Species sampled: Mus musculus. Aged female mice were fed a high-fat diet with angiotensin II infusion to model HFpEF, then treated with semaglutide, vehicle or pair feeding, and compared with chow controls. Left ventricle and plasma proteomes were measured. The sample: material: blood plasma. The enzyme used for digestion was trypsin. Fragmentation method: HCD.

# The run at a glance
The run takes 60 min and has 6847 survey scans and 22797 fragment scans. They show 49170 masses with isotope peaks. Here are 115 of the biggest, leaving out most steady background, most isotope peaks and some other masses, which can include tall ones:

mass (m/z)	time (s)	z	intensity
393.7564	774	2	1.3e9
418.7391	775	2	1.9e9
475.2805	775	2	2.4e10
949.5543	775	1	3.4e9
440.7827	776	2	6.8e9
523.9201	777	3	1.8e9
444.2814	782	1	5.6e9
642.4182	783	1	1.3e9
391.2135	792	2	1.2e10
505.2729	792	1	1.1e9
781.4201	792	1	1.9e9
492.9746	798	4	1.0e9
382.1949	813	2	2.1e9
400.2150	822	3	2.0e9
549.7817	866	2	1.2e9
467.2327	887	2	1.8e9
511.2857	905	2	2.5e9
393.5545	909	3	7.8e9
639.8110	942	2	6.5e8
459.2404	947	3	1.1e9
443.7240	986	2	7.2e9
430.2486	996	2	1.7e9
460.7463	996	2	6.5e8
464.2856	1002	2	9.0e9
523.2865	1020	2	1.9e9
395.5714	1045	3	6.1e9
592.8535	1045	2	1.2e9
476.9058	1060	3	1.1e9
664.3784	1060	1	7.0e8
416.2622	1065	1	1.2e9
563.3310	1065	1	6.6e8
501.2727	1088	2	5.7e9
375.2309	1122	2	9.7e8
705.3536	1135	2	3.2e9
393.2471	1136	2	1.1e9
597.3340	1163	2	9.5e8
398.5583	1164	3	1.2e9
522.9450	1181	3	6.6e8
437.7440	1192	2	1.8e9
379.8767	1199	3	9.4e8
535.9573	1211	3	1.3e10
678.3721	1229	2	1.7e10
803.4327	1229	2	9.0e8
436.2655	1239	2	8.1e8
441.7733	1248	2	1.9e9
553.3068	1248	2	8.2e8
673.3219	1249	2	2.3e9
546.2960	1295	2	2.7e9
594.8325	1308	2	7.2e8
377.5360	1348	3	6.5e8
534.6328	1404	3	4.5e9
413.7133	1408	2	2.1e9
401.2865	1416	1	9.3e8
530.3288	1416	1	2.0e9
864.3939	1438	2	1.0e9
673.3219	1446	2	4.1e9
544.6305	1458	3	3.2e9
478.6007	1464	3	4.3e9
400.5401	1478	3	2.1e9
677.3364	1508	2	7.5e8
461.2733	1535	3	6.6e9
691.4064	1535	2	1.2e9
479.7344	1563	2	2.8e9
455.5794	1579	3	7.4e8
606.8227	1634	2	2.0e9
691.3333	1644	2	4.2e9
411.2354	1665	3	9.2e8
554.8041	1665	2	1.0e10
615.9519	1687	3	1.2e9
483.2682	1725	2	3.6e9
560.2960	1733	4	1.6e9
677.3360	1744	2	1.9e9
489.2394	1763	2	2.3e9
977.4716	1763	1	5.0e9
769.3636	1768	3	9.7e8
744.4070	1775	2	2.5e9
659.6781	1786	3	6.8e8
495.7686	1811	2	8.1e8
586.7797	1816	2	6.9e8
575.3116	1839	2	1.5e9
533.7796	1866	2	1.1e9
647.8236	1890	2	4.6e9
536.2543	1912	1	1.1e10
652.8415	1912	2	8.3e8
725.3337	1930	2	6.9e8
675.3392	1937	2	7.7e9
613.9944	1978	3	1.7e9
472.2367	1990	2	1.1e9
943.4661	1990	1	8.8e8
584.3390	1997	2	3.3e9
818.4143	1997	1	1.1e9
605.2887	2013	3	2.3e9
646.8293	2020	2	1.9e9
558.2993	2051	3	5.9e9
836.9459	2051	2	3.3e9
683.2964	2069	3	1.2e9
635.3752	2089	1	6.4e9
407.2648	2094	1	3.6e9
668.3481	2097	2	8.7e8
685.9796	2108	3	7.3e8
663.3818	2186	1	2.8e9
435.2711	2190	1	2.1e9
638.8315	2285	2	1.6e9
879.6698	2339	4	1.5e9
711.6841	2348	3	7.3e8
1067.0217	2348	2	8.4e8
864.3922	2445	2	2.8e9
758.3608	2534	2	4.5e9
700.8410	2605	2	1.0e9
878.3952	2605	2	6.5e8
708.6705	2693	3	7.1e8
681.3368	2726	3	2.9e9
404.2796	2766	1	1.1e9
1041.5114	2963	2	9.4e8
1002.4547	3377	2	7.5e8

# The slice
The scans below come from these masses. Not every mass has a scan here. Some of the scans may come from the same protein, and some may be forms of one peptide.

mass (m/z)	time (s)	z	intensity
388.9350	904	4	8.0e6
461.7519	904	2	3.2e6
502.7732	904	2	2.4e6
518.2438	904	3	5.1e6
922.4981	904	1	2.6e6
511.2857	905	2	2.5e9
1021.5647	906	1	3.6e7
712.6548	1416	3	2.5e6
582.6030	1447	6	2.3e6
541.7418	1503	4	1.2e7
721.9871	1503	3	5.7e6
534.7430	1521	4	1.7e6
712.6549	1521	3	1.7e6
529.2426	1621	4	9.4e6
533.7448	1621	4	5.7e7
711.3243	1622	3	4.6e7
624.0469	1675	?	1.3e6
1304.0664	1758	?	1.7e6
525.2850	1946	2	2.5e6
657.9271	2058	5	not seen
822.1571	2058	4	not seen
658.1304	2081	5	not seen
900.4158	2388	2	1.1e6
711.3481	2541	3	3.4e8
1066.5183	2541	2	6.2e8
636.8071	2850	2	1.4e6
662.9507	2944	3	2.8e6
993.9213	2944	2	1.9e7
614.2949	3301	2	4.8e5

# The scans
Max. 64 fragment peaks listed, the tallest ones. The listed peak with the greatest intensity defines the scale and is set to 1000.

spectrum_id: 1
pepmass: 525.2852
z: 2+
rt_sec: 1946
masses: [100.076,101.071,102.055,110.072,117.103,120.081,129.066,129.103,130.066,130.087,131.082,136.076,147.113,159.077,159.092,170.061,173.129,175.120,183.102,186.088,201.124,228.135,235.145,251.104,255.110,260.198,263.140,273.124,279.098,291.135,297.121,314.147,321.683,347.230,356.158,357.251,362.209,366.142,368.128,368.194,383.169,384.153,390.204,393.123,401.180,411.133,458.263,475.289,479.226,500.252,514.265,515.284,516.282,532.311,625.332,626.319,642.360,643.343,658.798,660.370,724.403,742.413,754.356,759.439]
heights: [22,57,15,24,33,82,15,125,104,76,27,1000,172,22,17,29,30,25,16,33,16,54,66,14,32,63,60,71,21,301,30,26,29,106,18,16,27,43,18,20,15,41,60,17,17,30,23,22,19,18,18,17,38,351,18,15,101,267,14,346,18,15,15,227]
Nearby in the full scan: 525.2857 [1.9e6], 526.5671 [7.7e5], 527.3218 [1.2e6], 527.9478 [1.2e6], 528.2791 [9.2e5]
Interpretation: [+27.9949]-VYVQGQSLK (80%)
Protein: Complement factor H (Cfh, P06909), if the peptide is right
Peak identities:
mz,ion
136.076,imm Y
532.311,y5
660.370,y6
291.135,b2
643.343,y6-17
759.439,y7
147.113,y1
129.103,y1-18
347.230,y3
642.360,y6-18
130.087,y1-17
273.124,b2-18
260.198,y2
263.140,a2
390.204,b3
101.071,imm Q
228.135,internal VQ
516.282,precursor-18^2
186.088,internal QG
173.129,internal SL-28
321.683,y6-18^2
362.209,a3
314.147,internal QGQ
458.263,y4-17
475.289,y4
100.076,a1
500.252,b4-18
515.284,y5-17
401.180,internal QGQS
201.124,internal SL
742.413,y7-17

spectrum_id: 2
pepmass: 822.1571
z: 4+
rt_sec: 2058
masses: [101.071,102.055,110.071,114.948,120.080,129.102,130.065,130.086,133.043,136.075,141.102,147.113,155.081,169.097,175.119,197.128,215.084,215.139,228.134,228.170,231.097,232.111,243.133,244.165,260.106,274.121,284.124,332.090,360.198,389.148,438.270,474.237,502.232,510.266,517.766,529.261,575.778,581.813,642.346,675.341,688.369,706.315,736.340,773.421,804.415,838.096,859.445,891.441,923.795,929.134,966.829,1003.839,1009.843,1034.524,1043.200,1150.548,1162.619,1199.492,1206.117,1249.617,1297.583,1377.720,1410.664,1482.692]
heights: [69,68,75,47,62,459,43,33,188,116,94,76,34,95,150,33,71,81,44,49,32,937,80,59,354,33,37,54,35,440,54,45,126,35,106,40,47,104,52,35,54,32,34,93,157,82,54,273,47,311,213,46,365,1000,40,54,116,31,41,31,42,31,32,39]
Interpretation: C[+57.0215]VEILC[+57.0215]TPPRVENGDGINVKPVYKENER (90%)
Protein: Complement factor H (Cfh, P06909)
Peak identities:
mz,ion
1034.524,y8
232.111,a2
389.148,b3
260.106,b2
133.043,a1
175.119,y1
502.232,b4
1162.619,y9
136.075,imm Y
517.766,y8^2
581.813,y9^2
773.421,y13^2
215.139,internal EI-28
243.133,internal EI
102.055,imm E
859.445,y15^2
688.369,y11^2
228.170,internal VK
474.237,a4
228.134,internal IN
675.341,y5
197.128,internal PV
274.121,internal LC[+57.0215]

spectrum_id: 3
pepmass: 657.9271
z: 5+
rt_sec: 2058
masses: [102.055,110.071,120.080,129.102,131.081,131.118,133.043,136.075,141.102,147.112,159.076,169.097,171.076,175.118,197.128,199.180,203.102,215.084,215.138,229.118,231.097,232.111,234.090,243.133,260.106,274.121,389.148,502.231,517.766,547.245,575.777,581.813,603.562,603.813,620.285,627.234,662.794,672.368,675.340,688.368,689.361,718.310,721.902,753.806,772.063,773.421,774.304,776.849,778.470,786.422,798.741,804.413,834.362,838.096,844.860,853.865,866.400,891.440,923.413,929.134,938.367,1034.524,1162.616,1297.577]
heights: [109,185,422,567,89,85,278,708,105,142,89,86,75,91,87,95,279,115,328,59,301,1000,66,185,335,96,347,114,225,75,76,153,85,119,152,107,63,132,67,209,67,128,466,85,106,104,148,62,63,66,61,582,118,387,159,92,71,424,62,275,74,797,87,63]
The same neutral mass as scan 2, at another charge and at about the same time. Recurring here: scan 2's y1, y5, y8, y8^2, y9, y9^2, y11^2 and y13^2.
Interpretation: C[+57.0215]VEILC[+57.0215]TPPRVENGDGINVKPVYKENER (90%)
Protein: Complement factor H (Cfh, P06909)
Peak identities:
mz,ion
232.111,a2
1034.524,y8
136.075,imm Y
389.148,b3
260.106,b2
133.043,a1
517.766,y8^2
688.368,y11^2
581.813,y9^2
502.231,b4
102.055,imm E
773.421,y13^2
175.118,y1
1162.616,y9
547.245,y4
675.340,y5

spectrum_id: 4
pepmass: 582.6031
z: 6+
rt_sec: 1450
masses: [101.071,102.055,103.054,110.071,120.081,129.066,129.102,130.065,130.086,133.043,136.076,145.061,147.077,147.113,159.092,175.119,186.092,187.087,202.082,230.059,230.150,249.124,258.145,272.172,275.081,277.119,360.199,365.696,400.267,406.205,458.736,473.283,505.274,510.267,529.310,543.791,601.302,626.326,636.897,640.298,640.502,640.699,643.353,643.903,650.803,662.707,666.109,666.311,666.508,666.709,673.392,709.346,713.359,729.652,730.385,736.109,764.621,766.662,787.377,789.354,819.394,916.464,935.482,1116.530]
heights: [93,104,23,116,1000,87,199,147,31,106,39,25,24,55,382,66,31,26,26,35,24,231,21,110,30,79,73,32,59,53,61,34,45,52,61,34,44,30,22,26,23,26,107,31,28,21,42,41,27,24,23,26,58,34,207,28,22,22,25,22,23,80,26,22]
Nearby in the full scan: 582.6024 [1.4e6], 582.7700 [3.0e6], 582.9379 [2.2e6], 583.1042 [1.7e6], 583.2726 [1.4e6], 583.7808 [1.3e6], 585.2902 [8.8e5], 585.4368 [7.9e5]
Interpretation: FEC[+57.0215]NSGFKIEGHKEIHC[+57.0215]SEN[+0.9840]GLWSNEKPR (90%)
Protein: Complement factor H (Cfh, P06909)
Peak identities:
mz,ion
120.081,imm F
159.092,imm W
249.124,a2
730.385,y6
110.071,imm H
272.172,y2
643.353,y5
133.043,imm C(cam)
102.055,imm E
916.464,y7
277.119,b2
175.119,y1
529.310,y4
458.736,y7^2
400.267,y3
713.359,y6-17
601.302,y10^2
543.791,y9^2
365.696,y6^2
626.326,y5-17
275.081,internal C[+57.0215]N
709.346,y12^2
202.082,internal NS
145.061,internal SG
230.150,internal KE-28
789.354,y13^2
258.145,internal KE

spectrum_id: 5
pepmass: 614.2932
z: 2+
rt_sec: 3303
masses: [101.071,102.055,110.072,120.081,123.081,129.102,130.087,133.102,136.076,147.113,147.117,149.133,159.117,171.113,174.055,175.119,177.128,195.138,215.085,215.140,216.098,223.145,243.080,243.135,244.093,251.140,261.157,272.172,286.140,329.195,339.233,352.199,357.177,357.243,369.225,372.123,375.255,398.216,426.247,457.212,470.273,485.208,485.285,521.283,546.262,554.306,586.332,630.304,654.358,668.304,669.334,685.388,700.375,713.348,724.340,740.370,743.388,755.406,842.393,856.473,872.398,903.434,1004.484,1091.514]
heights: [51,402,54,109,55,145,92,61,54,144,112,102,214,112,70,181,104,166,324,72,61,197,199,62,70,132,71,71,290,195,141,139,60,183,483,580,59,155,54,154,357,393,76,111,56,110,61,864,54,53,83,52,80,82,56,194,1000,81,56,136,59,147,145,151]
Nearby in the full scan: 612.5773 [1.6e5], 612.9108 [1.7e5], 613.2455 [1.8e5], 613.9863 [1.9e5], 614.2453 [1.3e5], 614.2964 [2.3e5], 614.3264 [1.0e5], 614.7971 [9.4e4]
Interpretation: C[+39.9949]VEILC[+57.0215]TPPR (40%)
Protein: Complement factor H (Cfh, P06909), if the peptide is right
Peak identities:
mz,ion
743.388,y6
630.304,y5
372.123,b3
369.225,y3
102.055,imm E
485.208,b4
470.273,y4
215.085,a2
243.080,b2
175.119,y1
457.212,a4
352.199,y3-17
856.473,y7
215.140,internal EI-28
272.172,y2
243.135,internal EI

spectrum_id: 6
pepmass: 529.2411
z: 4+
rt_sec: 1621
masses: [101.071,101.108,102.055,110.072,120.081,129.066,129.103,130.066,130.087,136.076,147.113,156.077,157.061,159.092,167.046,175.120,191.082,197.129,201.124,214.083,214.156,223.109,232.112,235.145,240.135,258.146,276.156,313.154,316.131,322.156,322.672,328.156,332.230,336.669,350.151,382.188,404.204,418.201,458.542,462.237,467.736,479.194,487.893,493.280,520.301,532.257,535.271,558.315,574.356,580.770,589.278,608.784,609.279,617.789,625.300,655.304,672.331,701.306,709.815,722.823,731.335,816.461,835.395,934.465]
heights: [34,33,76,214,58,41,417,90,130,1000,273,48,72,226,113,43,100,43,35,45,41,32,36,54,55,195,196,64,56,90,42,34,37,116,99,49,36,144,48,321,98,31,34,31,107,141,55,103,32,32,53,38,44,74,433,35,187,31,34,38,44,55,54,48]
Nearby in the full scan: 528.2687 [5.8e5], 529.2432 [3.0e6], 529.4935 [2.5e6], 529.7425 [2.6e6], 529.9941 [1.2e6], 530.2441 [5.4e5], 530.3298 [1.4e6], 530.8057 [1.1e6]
Interpretation: KC[+57.0215]VFHYVENGD[-18.0106]SAYWEK (60%); KC[+57.0215]VFHYVENGDS[-18.0106]AYWEK (25%)
The site of the modification is ambiguous.
Protein: Complement factor H (Cfh, P06909)
Peak identities (best match):
mz,ion
136.076,imm Y
625.300,y4
129.103,y1-18
462.237,y3
147.113,y1
159.092,imm W
110.072,imm H
276.156,y2
258.146,y2-18
672.331,b5
418.201,b6^2
532.257,b8^2
130.087,y1-17
336.669,b5^2
350.151,internal YW
467.736,b7^2
322.156,internal YW-28
102.055,imm E
617.789,b10^2
313.154,y4^2
120.081,imm F
316.131,internal WE
535.271,b4
835.395,b6
589.278,b9^2
934.465,b7
609.279,y15^3
608.784,b10-18^2
655.304,b5-17
709.815,b12^2
328.156,b5-17^2
101.108,a1
580.770,b9-17^2
223.109,y3-17^2
479.194,internal YWE
701.306,b12-17^2

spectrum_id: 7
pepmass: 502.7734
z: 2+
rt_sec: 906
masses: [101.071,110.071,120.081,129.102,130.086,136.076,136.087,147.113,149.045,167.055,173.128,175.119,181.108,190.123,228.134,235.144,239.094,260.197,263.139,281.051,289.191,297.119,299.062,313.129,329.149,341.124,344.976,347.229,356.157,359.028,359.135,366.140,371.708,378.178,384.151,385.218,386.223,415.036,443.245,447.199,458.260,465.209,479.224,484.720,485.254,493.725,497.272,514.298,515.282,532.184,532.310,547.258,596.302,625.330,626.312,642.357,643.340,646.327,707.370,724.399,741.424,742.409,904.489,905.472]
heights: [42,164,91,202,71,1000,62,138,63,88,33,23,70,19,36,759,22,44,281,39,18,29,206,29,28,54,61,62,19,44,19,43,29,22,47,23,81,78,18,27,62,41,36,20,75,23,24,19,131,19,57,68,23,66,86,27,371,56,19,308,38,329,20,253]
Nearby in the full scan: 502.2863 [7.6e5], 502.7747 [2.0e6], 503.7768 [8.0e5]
Interpretation: VYVQGQ[-17.0265]SLK (55%); VYVQ[-17.0265]GQSLK (20%)
The site of the modification is ambiguous.
Protein: Complement factor H (Cfh, P06909), if the peptide is right
Peak identities (best match):
mz,ion
136.076,imm Y
235.144,a2
643.340,y6
742.409,y7
724.399,y7-18
263.139,b2
905.472,y8
129.102,y1-18
147.113,y1
515.282,y5
626.312,y6-17
130.086,y1-17
625.330,y6-18
347.229,y3
458.260,y4
384.151,internal QGQ[-17.0265]S
260.197,y2
101.071,imm Q
228.134,internal VQ
297.119,internal QGQ[-17.0265]
371.708,y7^2
497.272,y5-18

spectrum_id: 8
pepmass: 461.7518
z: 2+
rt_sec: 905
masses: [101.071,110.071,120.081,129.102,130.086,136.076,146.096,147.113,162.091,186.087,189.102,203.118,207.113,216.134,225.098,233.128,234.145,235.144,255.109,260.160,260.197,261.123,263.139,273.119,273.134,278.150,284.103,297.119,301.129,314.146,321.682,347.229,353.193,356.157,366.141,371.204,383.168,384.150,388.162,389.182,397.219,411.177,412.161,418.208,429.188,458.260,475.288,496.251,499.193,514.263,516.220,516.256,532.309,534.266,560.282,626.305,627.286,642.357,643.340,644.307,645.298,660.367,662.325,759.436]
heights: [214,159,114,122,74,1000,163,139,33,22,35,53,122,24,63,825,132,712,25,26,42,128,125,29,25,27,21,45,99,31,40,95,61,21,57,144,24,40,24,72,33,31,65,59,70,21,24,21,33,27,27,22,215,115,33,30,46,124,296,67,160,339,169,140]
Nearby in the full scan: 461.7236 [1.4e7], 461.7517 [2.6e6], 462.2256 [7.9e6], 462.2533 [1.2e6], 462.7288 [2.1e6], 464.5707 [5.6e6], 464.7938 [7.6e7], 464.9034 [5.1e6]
Interpretation: YVQGQSLK (99%)
Protein: Complement factor H (Cfh, P06909)
Peak identities:
mz,ion
136.076,imm Y
235.144,a2
660.367,y6
643.340,y6-17
532.309,y5
101.071,imm Q
645.298,b6-18
759.436,y7
147.113,y1
263.139,b2
642.357,y6-18
129.102,y1-18
347.229,y3
130.086,y1-17
260.197,y2
321.682,y6-18^2
314.146,internal QGQ
273.119,internal GQS
255.109,internal GQS-18
475.288,y4
186.087,internal QG
458.260,y4-17

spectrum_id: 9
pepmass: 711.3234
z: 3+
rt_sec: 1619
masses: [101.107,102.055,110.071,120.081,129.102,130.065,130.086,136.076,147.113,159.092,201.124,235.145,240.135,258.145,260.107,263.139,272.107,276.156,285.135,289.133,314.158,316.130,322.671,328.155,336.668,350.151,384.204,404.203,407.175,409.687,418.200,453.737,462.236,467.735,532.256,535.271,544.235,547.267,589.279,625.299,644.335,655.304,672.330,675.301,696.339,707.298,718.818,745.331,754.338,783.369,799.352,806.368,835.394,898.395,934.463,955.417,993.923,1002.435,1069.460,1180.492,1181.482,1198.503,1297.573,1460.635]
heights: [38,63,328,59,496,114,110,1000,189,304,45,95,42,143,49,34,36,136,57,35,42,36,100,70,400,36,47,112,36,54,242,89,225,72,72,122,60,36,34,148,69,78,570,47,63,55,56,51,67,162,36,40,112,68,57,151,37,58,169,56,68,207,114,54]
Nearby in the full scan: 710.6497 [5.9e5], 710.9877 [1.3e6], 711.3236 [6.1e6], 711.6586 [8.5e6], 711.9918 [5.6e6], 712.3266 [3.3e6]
Interpretation: KC[+57.0215]VFHYVENGDSAYWEK (99%)
Protein: Complement factor H (Cfh, P06909)
Peak identities:
mz,ion
136.076,imm Y
672.330,b5
129.102,y1-18
336.668,b5^2
110.071,imm H
159.092,imm W
418.200,b6^2
462.236,y3
1198.503,y10
147.113,y1
1069.460,y9
783.369,y6
955.417,y8
625.299,y4
258.145,y2-18
276.156,y2
535.271,b4
1297.573,y11
835.394,b6
130.086,y1-17
235.145,internal YV-28
655.304,b5-17
532.256,b8^2
467.735,b7^2
328.155,b5-17^2
644.335,a5
898.395,y7
1181.482,y10-17
754.338,b13^2
102.055,imm E
696.339,y5
544.235,internal C[+57.0215]VFH
120.081,imm F
1002.435,y16^2
285.135,internal FH
934.463,b7
1180.492,y10-18
718.818,b12^2
409.687,b6-17^2
1460.635,y12
745.331,b13-18^2
260.107,internal C[+57.0215]V
675.301,b11^2
384.204,internal VFH
101.107,a1
993.923,y16-17^2
799.352,y13^2
407.175,internal C[+57.0215]VF
272.107,b2-17
547.267,internal VFHY
350.151,internal YW
316.130,internal WE
289.133,b2
589.279,b9^2
263.139,internal YV

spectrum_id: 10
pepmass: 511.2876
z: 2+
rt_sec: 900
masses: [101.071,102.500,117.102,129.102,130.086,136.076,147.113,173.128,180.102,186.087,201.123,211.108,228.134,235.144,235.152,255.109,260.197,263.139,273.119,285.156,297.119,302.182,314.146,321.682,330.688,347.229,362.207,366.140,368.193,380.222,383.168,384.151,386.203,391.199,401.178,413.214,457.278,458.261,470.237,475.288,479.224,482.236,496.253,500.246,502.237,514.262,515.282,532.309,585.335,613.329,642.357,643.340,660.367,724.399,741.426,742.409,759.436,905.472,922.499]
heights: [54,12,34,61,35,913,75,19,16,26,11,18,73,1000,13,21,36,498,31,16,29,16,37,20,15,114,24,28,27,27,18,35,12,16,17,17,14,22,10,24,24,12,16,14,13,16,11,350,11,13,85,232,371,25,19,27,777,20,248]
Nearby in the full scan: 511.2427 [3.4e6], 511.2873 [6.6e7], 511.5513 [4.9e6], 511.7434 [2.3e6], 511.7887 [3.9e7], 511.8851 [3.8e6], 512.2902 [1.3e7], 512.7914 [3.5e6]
Relative to scan 8, the neutral mass is about 99.07 Da heavier. The two peak together, so the shorter may have broken off the longer in the ion source. Recurring here: scan 8's y1, y2, y3, y4, y5, y6 and y7. Shifted by that mass: scan 8's b2 to 362.207 (b3 here).
Interpretation: VYVQGQSLK (99%)
Protein: Complement factor H (Cfh, P06909)
Peak identities:
mz,ion
235.144,a2
136.076,imm Y
759.436,y7
263.139,b2
660.367,y6
532.309,y5
922.499,y8
643.340,y6-17
347.229,y3
642.357,y6-18
147.113,y1
228.134,internal VQ
129.102,y1-18
101.071,imm Q
314.146,internal QGQ
260.197,y2
130.086,y1-17
273.119,internal GQS
380.222,y7^2
742.409,y7-17
186.087,internal QG
362.207,b3
475.288,y4
458.261,y4-17
255.109,internal GQS-18
905.472,y8-17
321.682,y6-18^2
741.426,y7-18
173.128,internal SL-28
401.178,internal QGQS
413.214,internal VQGQ
391.199,internal YVQ
285.156,internal VQG
330.688,y6^2
457.278,y4-18
386.203,internal GQSL
515.282,y5-17
201.123,internal SL

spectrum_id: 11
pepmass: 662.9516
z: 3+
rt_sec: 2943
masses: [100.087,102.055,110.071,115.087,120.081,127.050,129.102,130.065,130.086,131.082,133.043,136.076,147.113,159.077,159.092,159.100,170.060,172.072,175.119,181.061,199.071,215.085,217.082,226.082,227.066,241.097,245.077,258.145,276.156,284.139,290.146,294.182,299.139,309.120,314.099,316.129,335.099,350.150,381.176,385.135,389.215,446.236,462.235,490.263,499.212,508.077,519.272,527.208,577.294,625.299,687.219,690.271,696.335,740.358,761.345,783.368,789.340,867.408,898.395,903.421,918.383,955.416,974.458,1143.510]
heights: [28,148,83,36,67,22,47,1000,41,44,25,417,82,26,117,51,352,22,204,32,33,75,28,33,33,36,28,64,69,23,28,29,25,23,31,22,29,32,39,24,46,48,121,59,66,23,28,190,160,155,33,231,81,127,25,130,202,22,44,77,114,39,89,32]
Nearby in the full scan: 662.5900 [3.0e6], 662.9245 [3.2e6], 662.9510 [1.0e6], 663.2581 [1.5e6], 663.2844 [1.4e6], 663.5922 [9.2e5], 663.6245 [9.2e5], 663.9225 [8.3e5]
Against scan 9, the neutral mass is about 145.12 Da lighter. Shared peaks include that scan's y1, y2, y3, y4, y5, y6, y7 and y8. Shifted by that mass: scan 9's b5 to 527.208 (b4 here), b6 to 690.271 (b5 here), b7 to 789.340 (b6 here).
Interpretation: C[+39.9949]VFHYVENGDSAYWEK (65%)
Protein: Complement factor H (Cfh, P06909), if the peptide is right
Peak identities:
mz,ion
136.076,imm Y
690.271,b5
789.340,b6
527.208,b4
625.299,y4
102.055,imm E
783.368,y6
462.235,y3
159.092,imm W
918.383,b7
110.071,imm H
147.113,y1
696.335,y5
215.085,a2
276.156,y2
120.081,imm F
499.212,a4
258.145,y2-18
129.102,y1-18
131.082,internal SA-28
898.395,y7
130.086,y1-17
955.416,y8
350.150,internal YW
159.077,internal SA
761.345,a6
316.129,internal WE
172.072,internal NG

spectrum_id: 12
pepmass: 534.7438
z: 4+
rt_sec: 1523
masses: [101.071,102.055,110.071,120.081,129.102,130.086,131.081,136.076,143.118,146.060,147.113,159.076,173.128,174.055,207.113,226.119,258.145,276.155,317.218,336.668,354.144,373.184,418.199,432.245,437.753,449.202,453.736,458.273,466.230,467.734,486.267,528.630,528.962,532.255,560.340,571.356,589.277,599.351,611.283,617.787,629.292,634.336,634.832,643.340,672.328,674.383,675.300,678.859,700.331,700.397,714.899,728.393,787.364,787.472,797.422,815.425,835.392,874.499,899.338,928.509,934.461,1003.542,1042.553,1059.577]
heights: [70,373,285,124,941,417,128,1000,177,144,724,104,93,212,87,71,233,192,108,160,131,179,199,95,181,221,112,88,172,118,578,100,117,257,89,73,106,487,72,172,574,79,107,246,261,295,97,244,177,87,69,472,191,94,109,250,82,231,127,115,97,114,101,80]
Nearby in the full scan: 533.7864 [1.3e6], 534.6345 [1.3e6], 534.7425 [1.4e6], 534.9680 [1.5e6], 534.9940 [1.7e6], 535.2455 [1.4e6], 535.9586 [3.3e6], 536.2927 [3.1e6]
Relative to scan 9, the neutral mass is about 4.00 Da heavier. Recurring here: that scan's b6^2, b7, b7^2, b8^2, b9^2, b11^2, y1 and y2. Moved by the same mass: scan 9's y3 to 466.230, y4 to 629.292, y5 to 700.331, y6 to 787.364.
Interpretation: KC[+57.0215]VFHYVENGDSAYW[+3.9949]EK (90%)
Protein: Complement factor H (Cfh, P06909)
Peak identities:
mz,ion
136.076,imm Y
129.102,y1-18
147.113,y1
629.292,y4
130.086,y1-17
102.055,imm E
110.071,imm H
672.328,b5
532.255,b8^2
258.145,y2-18
449.202,y3-17
418.199,b6^2
276.155,y2
787.364,y6
700.331,y5
617.787,b10^2
466.230,y3
336.668,b5^2
354.144,internal YW[+3.9949]
131.081,internal SA-28
120.081,imm F
467.734,b7^2
589.277,b9^2
159.076,internal SA
934.461,b7
675.300,b11^2
835.392,b6
611.283,y4-18

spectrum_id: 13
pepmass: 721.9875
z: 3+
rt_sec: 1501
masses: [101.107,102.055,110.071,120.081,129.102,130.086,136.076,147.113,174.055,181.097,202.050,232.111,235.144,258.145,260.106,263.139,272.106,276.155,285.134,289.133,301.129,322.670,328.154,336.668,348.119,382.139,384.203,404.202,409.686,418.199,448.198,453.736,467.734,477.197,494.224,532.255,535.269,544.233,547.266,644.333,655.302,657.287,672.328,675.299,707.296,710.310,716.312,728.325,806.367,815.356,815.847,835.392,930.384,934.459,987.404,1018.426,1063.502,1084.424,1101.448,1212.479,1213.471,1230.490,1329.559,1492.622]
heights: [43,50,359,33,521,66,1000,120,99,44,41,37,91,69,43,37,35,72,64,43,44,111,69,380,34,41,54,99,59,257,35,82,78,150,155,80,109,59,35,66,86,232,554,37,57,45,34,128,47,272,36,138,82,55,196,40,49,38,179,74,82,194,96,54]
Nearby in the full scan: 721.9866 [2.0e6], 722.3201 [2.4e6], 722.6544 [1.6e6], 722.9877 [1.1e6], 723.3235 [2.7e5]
Compared with scan 9, this peptide measures about 31.99 Da heavier. The peaks in common include that scan's b6, b6^2, b7, b7^2, b8^2, b11^2, y1 and y2. Shifted by that mass: scan 9's y3 to 494.224, y4 to 657.287, y5 to 728.325, y6 to 815.356, y7 to 930.384.
Interpretation: KC[+57.0215]VFHYVENGDSAYW[+31.9898]EK (90%)
Protein: Complement factor H (Cfh, P06909)
Peak identities:
mz,ion
136.076,imm Y
672.328,b5
129.102,y1-18
336.668,b5^2
110.071,imm H
815.356,y6
418.199,b6^2
657.287,y4
987.404,y8
1230.490,y10
1101.448,y9
494.224,y3
477.197,y3-17
835.392,b6
728.325,y5
147.113,y1
535.269,b4
1329.559,y11
235.144,internal YV-28
655.302,b5-17
930.384,y7
1213.471,y10-17
532.255,b8^2
467.734,b7^2
1212.479,y10-18
276.155,y2
258.145,y2-18
328.154,b5-17^2
130.086,y1-17
644.333,a5
285.134,internal FH
544.233,internal C[+57.0215]VFH
409.686,b6-17^2
934.459,b7
384.203,internal VFH
1492.622,y12
102.055,imm E
1063.502,b8
710.310,y5-18
301.129,internal HY
101.107,a1
289.133,b2
260.106,internal C[+57.0215]V
382.139,internal YW[+31.9898]
1018.426,y16^2
1084.424,y9-17
232.111,internal C[+57.0215]V-28
263.139,internal YV
675.299,b11^2
547.266,internal VFHY
272.106,b2-17
448.198,internal FHY
716.312,precursor-17^3
348.119,internal W[+31.9898]E
120.081,imm F

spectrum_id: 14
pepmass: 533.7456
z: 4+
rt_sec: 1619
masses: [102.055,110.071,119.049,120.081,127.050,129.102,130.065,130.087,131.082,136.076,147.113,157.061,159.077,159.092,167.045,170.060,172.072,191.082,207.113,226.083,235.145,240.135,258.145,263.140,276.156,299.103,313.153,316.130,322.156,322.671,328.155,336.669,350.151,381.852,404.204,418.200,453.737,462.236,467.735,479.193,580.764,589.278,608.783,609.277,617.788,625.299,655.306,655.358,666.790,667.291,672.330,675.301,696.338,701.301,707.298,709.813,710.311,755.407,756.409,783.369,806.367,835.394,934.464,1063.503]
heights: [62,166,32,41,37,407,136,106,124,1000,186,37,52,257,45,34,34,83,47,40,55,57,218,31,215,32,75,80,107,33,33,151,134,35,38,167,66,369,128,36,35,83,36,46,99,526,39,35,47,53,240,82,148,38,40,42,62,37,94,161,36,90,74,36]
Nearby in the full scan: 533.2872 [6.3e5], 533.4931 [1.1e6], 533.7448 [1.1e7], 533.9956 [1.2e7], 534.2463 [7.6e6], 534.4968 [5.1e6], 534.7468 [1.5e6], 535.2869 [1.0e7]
The same neutral mass as scan 9, in a different charge state and at about the same time. The peaks in common include scan 9's b9^2, b11^2, y1, y2, y3, y4, y5 and y6.
Interpretation: KC[+57.0215]VFHYVENGDSAYWEK (99%)
Protein: Complement factor H (Cfh, P06909)
Peak identities:
mz,ion
136.076,imm Y
625.299,y4
129.102,y1-18
462.236,y3
159.092,imm W
672.330,b5
258.145,y2-18
276.156,y2
147.113,y1
418.200,b6^2
110.071,imm H
783.369,y6
336.669,b5^2
696.338,y5
350.151,internal YW
467.735,b7^2
131.082,internal SA-28
322.156,internal YW-28
130.087,y1-17
617.788,b10^2
835.394,b6
589.278,b9^2
675.301,b11^2
316.130,internal WE
313.153,y4^2
934.464,b7
102.055,imm E
710.311,b12-17^2
235.145,internal YV-28
667.291,b11-17^2 isotope
159.077,internal SA
666.790,b11-17^2
609.277,b10-17^2
709.813,b12-18^2
120.081,imm F
655.306,b5-17
479.193,internal YWE
608.783,b10-18^2
1063.503,b8
580.764,b9-17^2
172.072,internal NG
328.155,b5-17^2
263.140,internal YV

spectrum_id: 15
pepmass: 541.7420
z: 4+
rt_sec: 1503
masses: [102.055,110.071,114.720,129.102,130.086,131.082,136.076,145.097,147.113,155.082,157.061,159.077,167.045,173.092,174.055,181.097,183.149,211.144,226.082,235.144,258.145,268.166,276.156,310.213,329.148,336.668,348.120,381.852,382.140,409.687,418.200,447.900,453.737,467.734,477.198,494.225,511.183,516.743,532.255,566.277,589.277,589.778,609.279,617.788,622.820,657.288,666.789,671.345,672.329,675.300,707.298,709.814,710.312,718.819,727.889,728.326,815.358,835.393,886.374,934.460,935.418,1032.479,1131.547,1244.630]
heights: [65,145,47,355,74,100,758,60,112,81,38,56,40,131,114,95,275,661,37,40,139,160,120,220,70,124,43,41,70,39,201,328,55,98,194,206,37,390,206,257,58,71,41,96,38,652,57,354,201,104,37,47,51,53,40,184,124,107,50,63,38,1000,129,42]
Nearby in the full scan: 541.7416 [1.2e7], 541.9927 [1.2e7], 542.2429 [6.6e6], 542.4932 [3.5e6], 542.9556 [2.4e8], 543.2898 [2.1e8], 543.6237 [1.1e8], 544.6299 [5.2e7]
The same neutral mass as scan 13, in a different charge state and at about the same time. Shared peaks include scan 13's b8^2, b11^2, y1, y2, y3, y4, y5 and y6.
Interpretation: KC[+57.0215]VFHYVENGDSAYW[+31.9898]EK (90%)
Protein: Complement factor H (Cfh, P06909)
Peak identities:
mz,ion
136.076,imm Y
657.288,y4
129.102,y1-18
532.255,b8^2
494.225,y3
672.329,b5
418.200,b6^2
477.198,y3-17
728.326,y5
110.071,imm H
258.145,y2-18
815.358,y6
336.668,b5^2
276.156,y2
147.113,y1
835.393,b6
675.300,b11^2
131.082,internal SA-28
467.734,b7^2
617.788,b10^2
130.086,y1-17
589.778,b9^2 isotope
382.140,internal YW[+31.9898]
329.148,y4^2
102.055,imm E
934.460,b7
589.277,b9^2
666.789,b11-17^2
159.077,internal SA
718.819,b12^2
710.312,y5-18
709.814,b12-18^2
348.120,internal W[+31.9898]E
609.279,b10-17^2
409.687,b6-17^2
511.183,internal YW[+31.9898]E

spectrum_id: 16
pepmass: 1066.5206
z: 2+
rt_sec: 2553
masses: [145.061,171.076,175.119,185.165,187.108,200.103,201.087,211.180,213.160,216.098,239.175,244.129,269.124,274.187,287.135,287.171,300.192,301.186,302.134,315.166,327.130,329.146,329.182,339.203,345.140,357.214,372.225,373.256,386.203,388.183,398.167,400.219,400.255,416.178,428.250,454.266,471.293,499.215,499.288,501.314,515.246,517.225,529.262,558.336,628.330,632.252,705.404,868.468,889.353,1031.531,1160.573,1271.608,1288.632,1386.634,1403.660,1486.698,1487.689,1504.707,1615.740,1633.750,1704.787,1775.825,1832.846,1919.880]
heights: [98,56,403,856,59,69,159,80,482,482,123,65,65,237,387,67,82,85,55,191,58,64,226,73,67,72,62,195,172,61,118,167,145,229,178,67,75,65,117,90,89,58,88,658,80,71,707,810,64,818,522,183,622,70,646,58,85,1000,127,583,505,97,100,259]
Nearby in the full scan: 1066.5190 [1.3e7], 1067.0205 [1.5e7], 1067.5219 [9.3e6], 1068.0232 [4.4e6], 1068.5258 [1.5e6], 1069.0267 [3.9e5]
Interpretation: IVSGAAETDQEYYFGQVVR (99%)
Protein: Complement factor H (Cfh, P06909)
Peak identities:
mz,ion
1504.707,y12
185.165,a2
1031.531,y8
868.468,y7
705.404,y6
558.336,y5
1403.660,y11
1288.632,y10
1633.750,y13
1160.573,y9
1704.787,y14
216.098,internal SGA
213.160,b2
175.119,y1
287.135,internal SGAA
1919.880,y17
274.187,y2
373.256,y3
315.166,internal VSGA
1271.608,y10-17
428.250,b5
201.087,internal AE
400.255,a5
1615.740,y13-18
499.288,b6
1832.846,y16
145.061,internal SG
1775.825,y15
501.314,y4
1487.689,y12-17
300.192,b3
628.330,b7
471.293,a6
339.203,b4-18
357.214,b4
1386.634,y11-17
200.103,internal GAA
345.140,internal TDQ
244.129,internal VSG
329.146,internal GAAE
187.108,internal VS
327.130,internal TDQ-18
1486.698,y12-18
302.134,internal AET

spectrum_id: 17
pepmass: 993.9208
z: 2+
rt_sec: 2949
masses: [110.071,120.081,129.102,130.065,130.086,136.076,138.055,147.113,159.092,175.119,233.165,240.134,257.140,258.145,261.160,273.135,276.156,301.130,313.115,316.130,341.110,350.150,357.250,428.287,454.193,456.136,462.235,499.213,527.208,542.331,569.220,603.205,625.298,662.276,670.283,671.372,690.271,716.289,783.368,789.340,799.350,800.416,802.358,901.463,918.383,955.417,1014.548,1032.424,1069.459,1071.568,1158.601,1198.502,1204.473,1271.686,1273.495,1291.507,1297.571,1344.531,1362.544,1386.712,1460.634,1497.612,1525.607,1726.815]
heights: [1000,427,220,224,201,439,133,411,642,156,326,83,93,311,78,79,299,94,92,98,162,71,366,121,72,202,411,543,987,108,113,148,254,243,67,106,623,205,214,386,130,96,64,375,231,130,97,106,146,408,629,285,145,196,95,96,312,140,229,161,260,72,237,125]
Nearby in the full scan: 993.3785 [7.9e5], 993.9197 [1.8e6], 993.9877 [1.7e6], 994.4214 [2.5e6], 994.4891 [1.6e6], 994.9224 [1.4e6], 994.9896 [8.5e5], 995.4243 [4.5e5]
Against scan 9, the neutral mass is about 145.12 Da lighter. Shared peaks include scan 9's y4, y6, y8, y9, y10, y11, y12 and y13^2. Moved by the same mass: scan 9's b5 to 527.208 (b4 here), b6 to 690.271 (b5 here), b7 to 789.340 (b6 here).
Interpretation: C[+39.9949]VFHYVENGDSAYWEK (70%)
Protein: Complement factor H (Cfh, P06909), if the peptide is right
Peak identities:
mz,ion
110.071,imm H
527.208,b4
159.092,imm W
690.271,b5
499.213,a4
136.076,imm Y
120.081,imm F
147.113,y1
462.235,y3
789.340,b6
1297.571,y11
258.145,y2-18
276.156,y2
1198.502,y10
1460.634,y12
625.298,y4
662.276,a5
1525.607,b13
918.383,b7
1362.544,b12
129.102,y1-18
783.368,y6
130.086,y1-17
1069.459,y9
1204.473,b10
1344.531,b12-18
799.350,y13^2
955.417,y8
1032.424,b8
316.130,internal WE
1291.507,b11
1273.495,b11-18
301.130,internal HY
273.135,internal HY-28
1497.612,a13
350.150,internal YW

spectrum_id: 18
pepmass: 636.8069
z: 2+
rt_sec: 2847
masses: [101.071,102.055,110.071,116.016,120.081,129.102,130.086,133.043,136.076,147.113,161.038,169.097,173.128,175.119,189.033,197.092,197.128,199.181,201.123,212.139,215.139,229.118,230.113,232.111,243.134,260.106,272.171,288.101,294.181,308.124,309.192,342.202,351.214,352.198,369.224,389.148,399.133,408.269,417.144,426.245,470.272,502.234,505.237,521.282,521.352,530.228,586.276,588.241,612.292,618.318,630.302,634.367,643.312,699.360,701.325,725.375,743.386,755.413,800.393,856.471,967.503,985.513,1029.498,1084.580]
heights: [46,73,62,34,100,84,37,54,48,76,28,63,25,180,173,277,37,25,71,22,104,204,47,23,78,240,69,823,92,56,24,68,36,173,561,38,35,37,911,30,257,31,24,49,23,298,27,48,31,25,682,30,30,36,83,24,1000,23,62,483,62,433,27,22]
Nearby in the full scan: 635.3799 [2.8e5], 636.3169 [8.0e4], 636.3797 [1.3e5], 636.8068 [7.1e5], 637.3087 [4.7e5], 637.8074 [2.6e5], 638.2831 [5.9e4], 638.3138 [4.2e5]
Interpretation: [+27.9949]-C[+57.0215]VEILC[+57.0215]TPPR (90%)
Protein: Complement factor H (Cfh, P06909)
Peak identities:
mz,ion
743.386,y6
417.144,b3
288.101,b2
630.302,y5
369.224,y3
856.471,y7
985.513,y8
530.228,b4
470.272,y4
260.106,a2
229.118,internal VE
175.119,y1
352.198,y3-17
189.033,b1
215.139,internal EI-28
243.134,internal EI
102.055,imm E
201.123,internal VE-28
272.171,y2
342.202,internal VEI
967.503,y8-18
133.043,imm C(cam)
389.148,a3
351.214,y3-18
399.133,b3-18
612.292,y5-18
502.234,a4
643.312,b5
161.038,a1
725.375,y6-18
1084.580,y9

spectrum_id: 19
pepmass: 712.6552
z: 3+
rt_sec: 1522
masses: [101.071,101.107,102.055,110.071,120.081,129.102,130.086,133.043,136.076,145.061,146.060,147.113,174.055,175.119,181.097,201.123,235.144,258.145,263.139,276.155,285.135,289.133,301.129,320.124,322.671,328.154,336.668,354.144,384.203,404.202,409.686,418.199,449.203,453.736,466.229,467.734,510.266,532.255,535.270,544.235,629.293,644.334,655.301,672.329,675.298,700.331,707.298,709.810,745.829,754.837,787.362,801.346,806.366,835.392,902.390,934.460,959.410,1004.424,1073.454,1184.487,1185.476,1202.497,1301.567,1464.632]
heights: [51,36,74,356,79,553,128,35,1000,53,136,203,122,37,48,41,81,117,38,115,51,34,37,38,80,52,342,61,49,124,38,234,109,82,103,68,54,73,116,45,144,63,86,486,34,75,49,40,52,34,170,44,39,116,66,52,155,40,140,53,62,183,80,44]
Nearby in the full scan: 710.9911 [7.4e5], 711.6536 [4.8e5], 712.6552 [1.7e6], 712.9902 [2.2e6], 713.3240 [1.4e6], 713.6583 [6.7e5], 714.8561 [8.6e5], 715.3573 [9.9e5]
Same neutral mass as scan 12, in a different charge state and at about the same time. Recurring here: scan 12's b8^2, b11^2, y1, y2, y3, y4, y5 and y6.
Interpretation: KC[+57.0215]VFHYVENGDSAYW[+3.9949]EK (90%)
Protein: Complement factor H (Cfh, P06909)
Peak identities:
mz,ion
136.076,imm Y
129.102,y1-18
672.329,b5
110.071,imm H
336.668,b5^2
418.199,b6^2
147.113,y1
1202.497,y10
787.362,y6
959.410,y8
629.293,y4
1073.454,y9
130.086,y1-17
258.145,y2-18
535.270,b4
835.392,b6
276.155,y2
449.203,y3-17
466.229,y3
655.301,b5-17
235.144,internal YV-28
1301.567,y11
120.081,imm F
700.331,y5
102.055,imm E
532.255,b8^2
467.734,b7^2
902.390,y7
644.334,a5
1185.476,y10-17
354.144,internal YW[+3.9949]
1184.487,y10-18
934.460,b7
745.829,b13-17^2
328.154,b5-17^2
285.135,internal FH
384.203,internal VFH
544.235,internal C[+57.0215]VFH
801.346,y13^2
1464.632,y12
709.810,b12-18^2
1004.424,y16^2
320.124,internal W[+3.9949]E
263.139,internal YV
409.686,b6-17^2
301.129,internal HY
101.107,a1
133.043,imm C(cam)
675.298,b11^2
289.133,b2

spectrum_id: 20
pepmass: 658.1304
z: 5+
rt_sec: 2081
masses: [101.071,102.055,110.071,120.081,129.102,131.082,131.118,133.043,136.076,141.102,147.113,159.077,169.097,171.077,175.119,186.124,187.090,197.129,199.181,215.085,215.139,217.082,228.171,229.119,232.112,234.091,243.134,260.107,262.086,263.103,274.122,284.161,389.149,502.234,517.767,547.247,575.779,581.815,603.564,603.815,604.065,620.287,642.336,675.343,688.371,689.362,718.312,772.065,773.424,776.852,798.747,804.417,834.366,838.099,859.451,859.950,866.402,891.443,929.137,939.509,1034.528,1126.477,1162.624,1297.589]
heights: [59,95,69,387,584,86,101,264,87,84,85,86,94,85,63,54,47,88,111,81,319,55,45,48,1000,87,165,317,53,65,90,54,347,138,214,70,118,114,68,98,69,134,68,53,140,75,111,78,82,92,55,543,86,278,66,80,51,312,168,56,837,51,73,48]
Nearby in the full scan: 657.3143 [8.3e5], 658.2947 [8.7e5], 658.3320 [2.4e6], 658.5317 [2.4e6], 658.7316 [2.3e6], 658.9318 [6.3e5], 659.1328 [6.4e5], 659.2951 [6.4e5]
Against scan 2, the neutral mass is about 1.02 Da heavier. Shared peaks include scan 2's y5, y8, y8^2, y9, y9^2, y11^2, y13^2 and y15^2.
Interpretation: C[+57.0215]VEILC[+57.0215]TPPRVEN[+0.9840]GDGINVKPVYKENER (85%)
Protein: Complement factor H (Cfh, P06909)
Peak identities:
mz,ion
232.112,a2
1034.528,y8
804.417,y21^3
389.149,b3
215.139,internal EI-28
260.107,b2
891.443,y23^3
838.099,y22^3
133.043,a1
517.767,y8^2
929.137,y24^3
243.134,internal EI
688.371,y11^2
502.234,b4
581.815,y9^2
102.055,imm E
274.122,internal LC[+57.0215]
197.129,internal PV
234.091,internal C[+57.0215]T-28
136.076,imm Y
773.424,y13^2
859.950,y15^2 isotope
772.065,y20^3
1162.624,y9
547.247,y4
859.451,y15^2
175.119,y1
675.343,y5
262.086,internal C[+57.0215]T
229.119,internal VE
228.171,internal VK

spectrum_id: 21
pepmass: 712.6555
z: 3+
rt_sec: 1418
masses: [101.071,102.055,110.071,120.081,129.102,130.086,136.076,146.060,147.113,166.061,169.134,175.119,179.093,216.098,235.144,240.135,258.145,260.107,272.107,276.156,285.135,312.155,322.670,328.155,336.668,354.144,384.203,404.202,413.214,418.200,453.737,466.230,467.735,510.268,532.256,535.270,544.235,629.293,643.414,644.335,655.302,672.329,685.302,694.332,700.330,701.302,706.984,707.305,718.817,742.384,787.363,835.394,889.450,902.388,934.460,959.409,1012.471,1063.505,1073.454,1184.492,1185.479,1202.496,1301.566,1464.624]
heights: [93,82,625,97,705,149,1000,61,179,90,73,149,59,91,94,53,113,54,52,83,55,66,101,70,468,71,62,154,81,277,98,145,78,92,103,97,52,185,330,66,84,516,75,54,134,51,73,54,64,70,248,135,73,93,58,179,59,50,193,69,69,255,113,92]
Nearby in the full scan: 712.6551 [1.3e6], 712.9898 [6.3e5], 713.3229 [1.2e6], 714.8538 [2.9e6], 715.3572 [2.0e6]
Same precursor as scan 19, but 2 min earlier. Recurring here: scan 19's y5, y6, y7, y8, y9, y10, y11 and y12.
Interpretation: KC[+57.0215]VFHYVENGDSAYW[+3.9949]EK (90%)
Protein: Complement factor H (Cfh, P06909)
Peak identities:
mz,ion
136.076,imm Y
129.102,y1-18
110.071,imm H
672.329,b5
336.668,b5^2
418.200,b6^2
1202.496,y10
787.363,y6
1073.454,y9
629.293,y4
147.113,y1
959.409,y8
130.086,y1-17
466.230,y3
835.394,b6
700.330,y5
258.145,y2-18
1301.566,y11
532.256,b8^2
535.270,b4
120.081,imm F
902.388,y7
1464.624,y12
655.302,b5-17
276.156,y2
102.055,imm E
467.735,b7^2
706.984,precursor-17^3
354.144,internal YW[+3.9949]
328.155,b5-17^2
1184.492,y10-18
1185.479,y10-17
644.335,a5
718.817,b12^2
384.203,internal VFH
934.460,b7
285.135,internal FH
260.107,internal C[+57.0215]V
544.235,internal C[+57.0215]VFH
272.107,b2-17
1063.505,b8

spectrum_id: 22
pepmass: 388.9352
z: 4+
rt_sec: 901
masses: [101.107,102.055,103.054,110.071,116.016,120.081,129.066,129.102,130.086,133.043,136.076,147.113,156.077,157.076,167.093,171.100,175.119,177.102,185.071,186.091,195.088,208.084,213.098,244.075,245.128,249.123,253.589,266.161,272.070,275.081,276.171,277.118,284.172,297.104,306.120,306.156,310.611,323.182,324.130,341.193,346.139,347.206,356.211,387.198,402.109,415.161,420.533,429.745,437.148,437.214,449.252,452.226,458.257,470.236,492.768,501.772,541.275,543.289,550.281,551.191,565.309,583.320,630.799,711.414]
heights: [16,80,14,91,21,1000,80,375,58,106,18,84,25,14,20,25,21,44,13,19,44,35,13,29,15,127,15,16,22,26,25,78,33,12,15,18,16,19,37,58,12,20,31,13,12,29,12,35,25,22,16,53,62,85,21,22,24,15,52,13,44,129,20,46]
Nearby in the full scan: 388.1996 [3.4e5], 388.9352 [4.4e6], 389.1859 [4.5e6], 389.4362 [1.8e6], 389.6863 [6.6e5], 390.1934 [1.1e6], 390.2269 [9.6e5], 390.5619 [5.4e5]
Interpretation: FEC[+57.0215]NSGFKIEGHK (99%)
Protein: Complement factor H (Cfh, P06909)
Peak identities:
mz,ion
120.081,imm F
129.102,y1-18
583.320,y5
249.123,a2
133.043,imm C(cam)
110.071,imm H
470.236,y4
147.113,y1
102.055,imm E
277.118,b2
458.257,y8^2
130.086,y1-17
341.193,y3
452.226,y4-18
550.281,y10-17^2
711.414,y6
195.088,internal GH
565.309,y5-18
324.130,internal EGH
429.745,y7^2
284.172,y2
356.211,y6^2
275.081,internal C[+57.0215]N
171.100,y3^2
276.171,internal FK
437.148,b3
437.214,internal IEGH
501.772,y9^2
492.768,y9-18^2
167.093,internal GH-28
347.206,y6-18^2
323.182,y3-18
101.107,imm K
266.161,y2-18
449.252,y8-18^2
306.120,internal EGH-18
551.191,b4

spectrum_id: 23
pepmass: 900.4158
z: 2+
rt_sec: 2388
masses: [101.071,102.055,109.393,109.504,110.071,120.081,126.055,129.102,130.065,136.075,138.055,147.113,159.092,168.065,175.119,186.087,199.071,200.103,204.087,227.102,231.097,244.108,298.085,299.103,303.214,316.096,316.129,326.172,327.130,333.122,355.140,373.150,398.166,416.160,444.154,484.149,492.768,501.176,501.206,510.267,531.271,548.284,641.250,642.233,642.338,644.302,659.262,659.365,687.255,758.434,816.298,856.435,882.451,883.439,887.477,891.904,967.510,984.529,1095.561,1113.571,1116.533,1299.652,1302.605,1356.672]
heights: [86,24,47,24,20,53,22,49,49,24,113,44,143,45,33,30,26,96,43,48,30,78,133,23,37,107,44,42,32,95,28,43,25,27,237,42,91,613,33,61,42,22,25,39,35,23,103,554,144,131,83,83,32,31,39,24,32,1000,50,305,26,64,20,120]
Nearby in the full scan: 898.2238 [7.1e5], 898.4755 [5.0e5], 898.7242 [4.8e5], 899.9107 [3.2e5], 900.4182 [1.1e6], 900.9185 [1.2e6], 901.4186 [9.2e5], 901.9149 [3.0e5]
Interpretation: C[+39.9949]TAQGWEPEVPC[+57.0215]VRK (70%)
Protein: Complement factor H (Cfh, P06909), if the peptide is right
Peak identities:
mz,ion
984.529,y8
501.176,b5
659.365,y5
1113.571,y9
444.154,b4
687.255,b6
159.092,imm W
298.085,b3-18
758.434,y6
1356.672,y11
316.096,b3
659.262,a6
200.103,internal AQ
492.768,y8^2
101.071,imm Q
816.298,b7
244.108,internal GW
1299.652,y10
1095.561,y9-18
129.102,y1-18
227.102,internal EP
147.113,y1
316.129,internal WE
373.150,internal GWE
484.149,b5-17
326.172,internal PEV
887.477,y7
303.214,y2
642.338,y5-17
501.206,internal QGWE
967.510,y8-17
186.087,internal QG
355.140,internal GWE-18
416.160,a4
102.055,imm E
891.904,precursor-17^2
548.284,y9-18^2

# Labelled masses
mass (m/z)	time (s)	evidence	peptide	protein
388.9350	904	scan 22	FEC[+57.0215]NSGFKIEGHK	Cfh
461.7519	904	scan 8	YVQGQSLK	Cfh
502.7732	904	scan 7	VYVQGQ[-17.0265]SLK (uncertain)	Cfh, if the peptide is right
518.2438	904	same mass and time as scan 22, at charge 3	FEC[+57.0215]NSGFKIEGHK	Cfh
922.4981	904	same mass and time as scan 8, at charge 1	YVQGQSLK	Cfh
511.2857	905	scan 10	VYVQGQSLK	Cfh
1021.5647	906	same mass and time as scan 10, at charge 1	VYVQGQSLK	Cfh
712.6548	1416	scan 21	KC[+57.0215]VFHYVENGDSAYW[+3.9949]EK	Cfh
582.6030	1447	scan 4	FEC[+57.0215]NSGFKIEGHKEIHC[+57.0215]SEN[+0.9840]GLWSNEKPR	Cfh
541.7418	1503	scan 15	KC[+57.0215]VFHYVENGDSAYW[+31.9898]EK	Cfh
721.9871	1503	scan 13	KC[+57.0215]VFHYVENGDSAYW[+31.9898]EK	Cfh
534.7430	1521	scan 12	KC[+57.0215]VFHYVENGDSAYW[+3.9949]EK	Cfh
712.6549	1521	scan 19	KC[+57.0215]VFHYVENGDSAYW[+3.9949]EK	Cfh
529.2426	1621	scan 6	KC[+57.0215]VFHYVENGD[-18.0106]SAYWEK (site uncertain)	Cfh
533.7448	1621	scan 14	KC[+57.0215]VFHYVENGDSAYWEK	Cfh
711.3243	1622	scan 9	KC[+57.0215]VFHYVENGDSAYWEK	Cfh
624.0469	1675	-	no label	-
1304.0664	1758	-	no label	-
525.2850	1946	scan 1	[+27.9949]-VYVQGQSLK (uncertain)	Cfh, if the peptide is right
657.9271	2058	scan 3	C[+57.0215]VEILC[+57.0215]TPPRVENGDGINVKPVYKENER	Cfh
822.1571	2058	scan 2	C[+57.0215]VEILC[+57.0215]TPPRVENGDGINVKPVYKENER	Cfh
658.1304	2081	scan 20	C[+57.0215]VEILC[+57.0215]TPPRVEN[+0.9840]GDGINVKPVYKENER	Cfh
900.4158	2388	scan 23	C[+39.9949]TAQGWEPEVPC[+57.0215]VRK (uncertain)	Cfh, if the peptide is right
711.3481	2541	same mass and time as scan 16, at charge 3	IVSGAAETDQEYYFGQVVR	Cfh
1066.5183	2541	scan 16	IVSGAAETDQEYYFGQVVR	Cfh
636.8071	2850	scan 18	[+27.9949]-C[+57.0215]VEILC[+57.0215]TPPR	Cfh
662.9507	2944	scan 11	C[+39.9949]VFHYVENGDSAYWEK (uncertain)	Cfh, if the peptide is right
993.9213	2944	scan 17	C[+39.9949]VFHYVENGDSAYWEK (uncertain)	Cfh, if the peptide is right
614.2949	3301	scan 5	C[+39.9949]VEILC[+57.0215]TPPR (only a guess)	Cfh, if the peptide is right

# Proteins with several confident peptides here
- Scans 2, 3, 4, 6, 8, 9, 10, 12, 13, 14, 15, 16, 18, 19, 20, 21 and 22: 8 peptides of Complement factor H (Cfh, P06909). These scans cover residues 157-232 and 388-413 of its 1234 residues. Scans 1, 5, 7, 11, 17 and 23 may belong here too.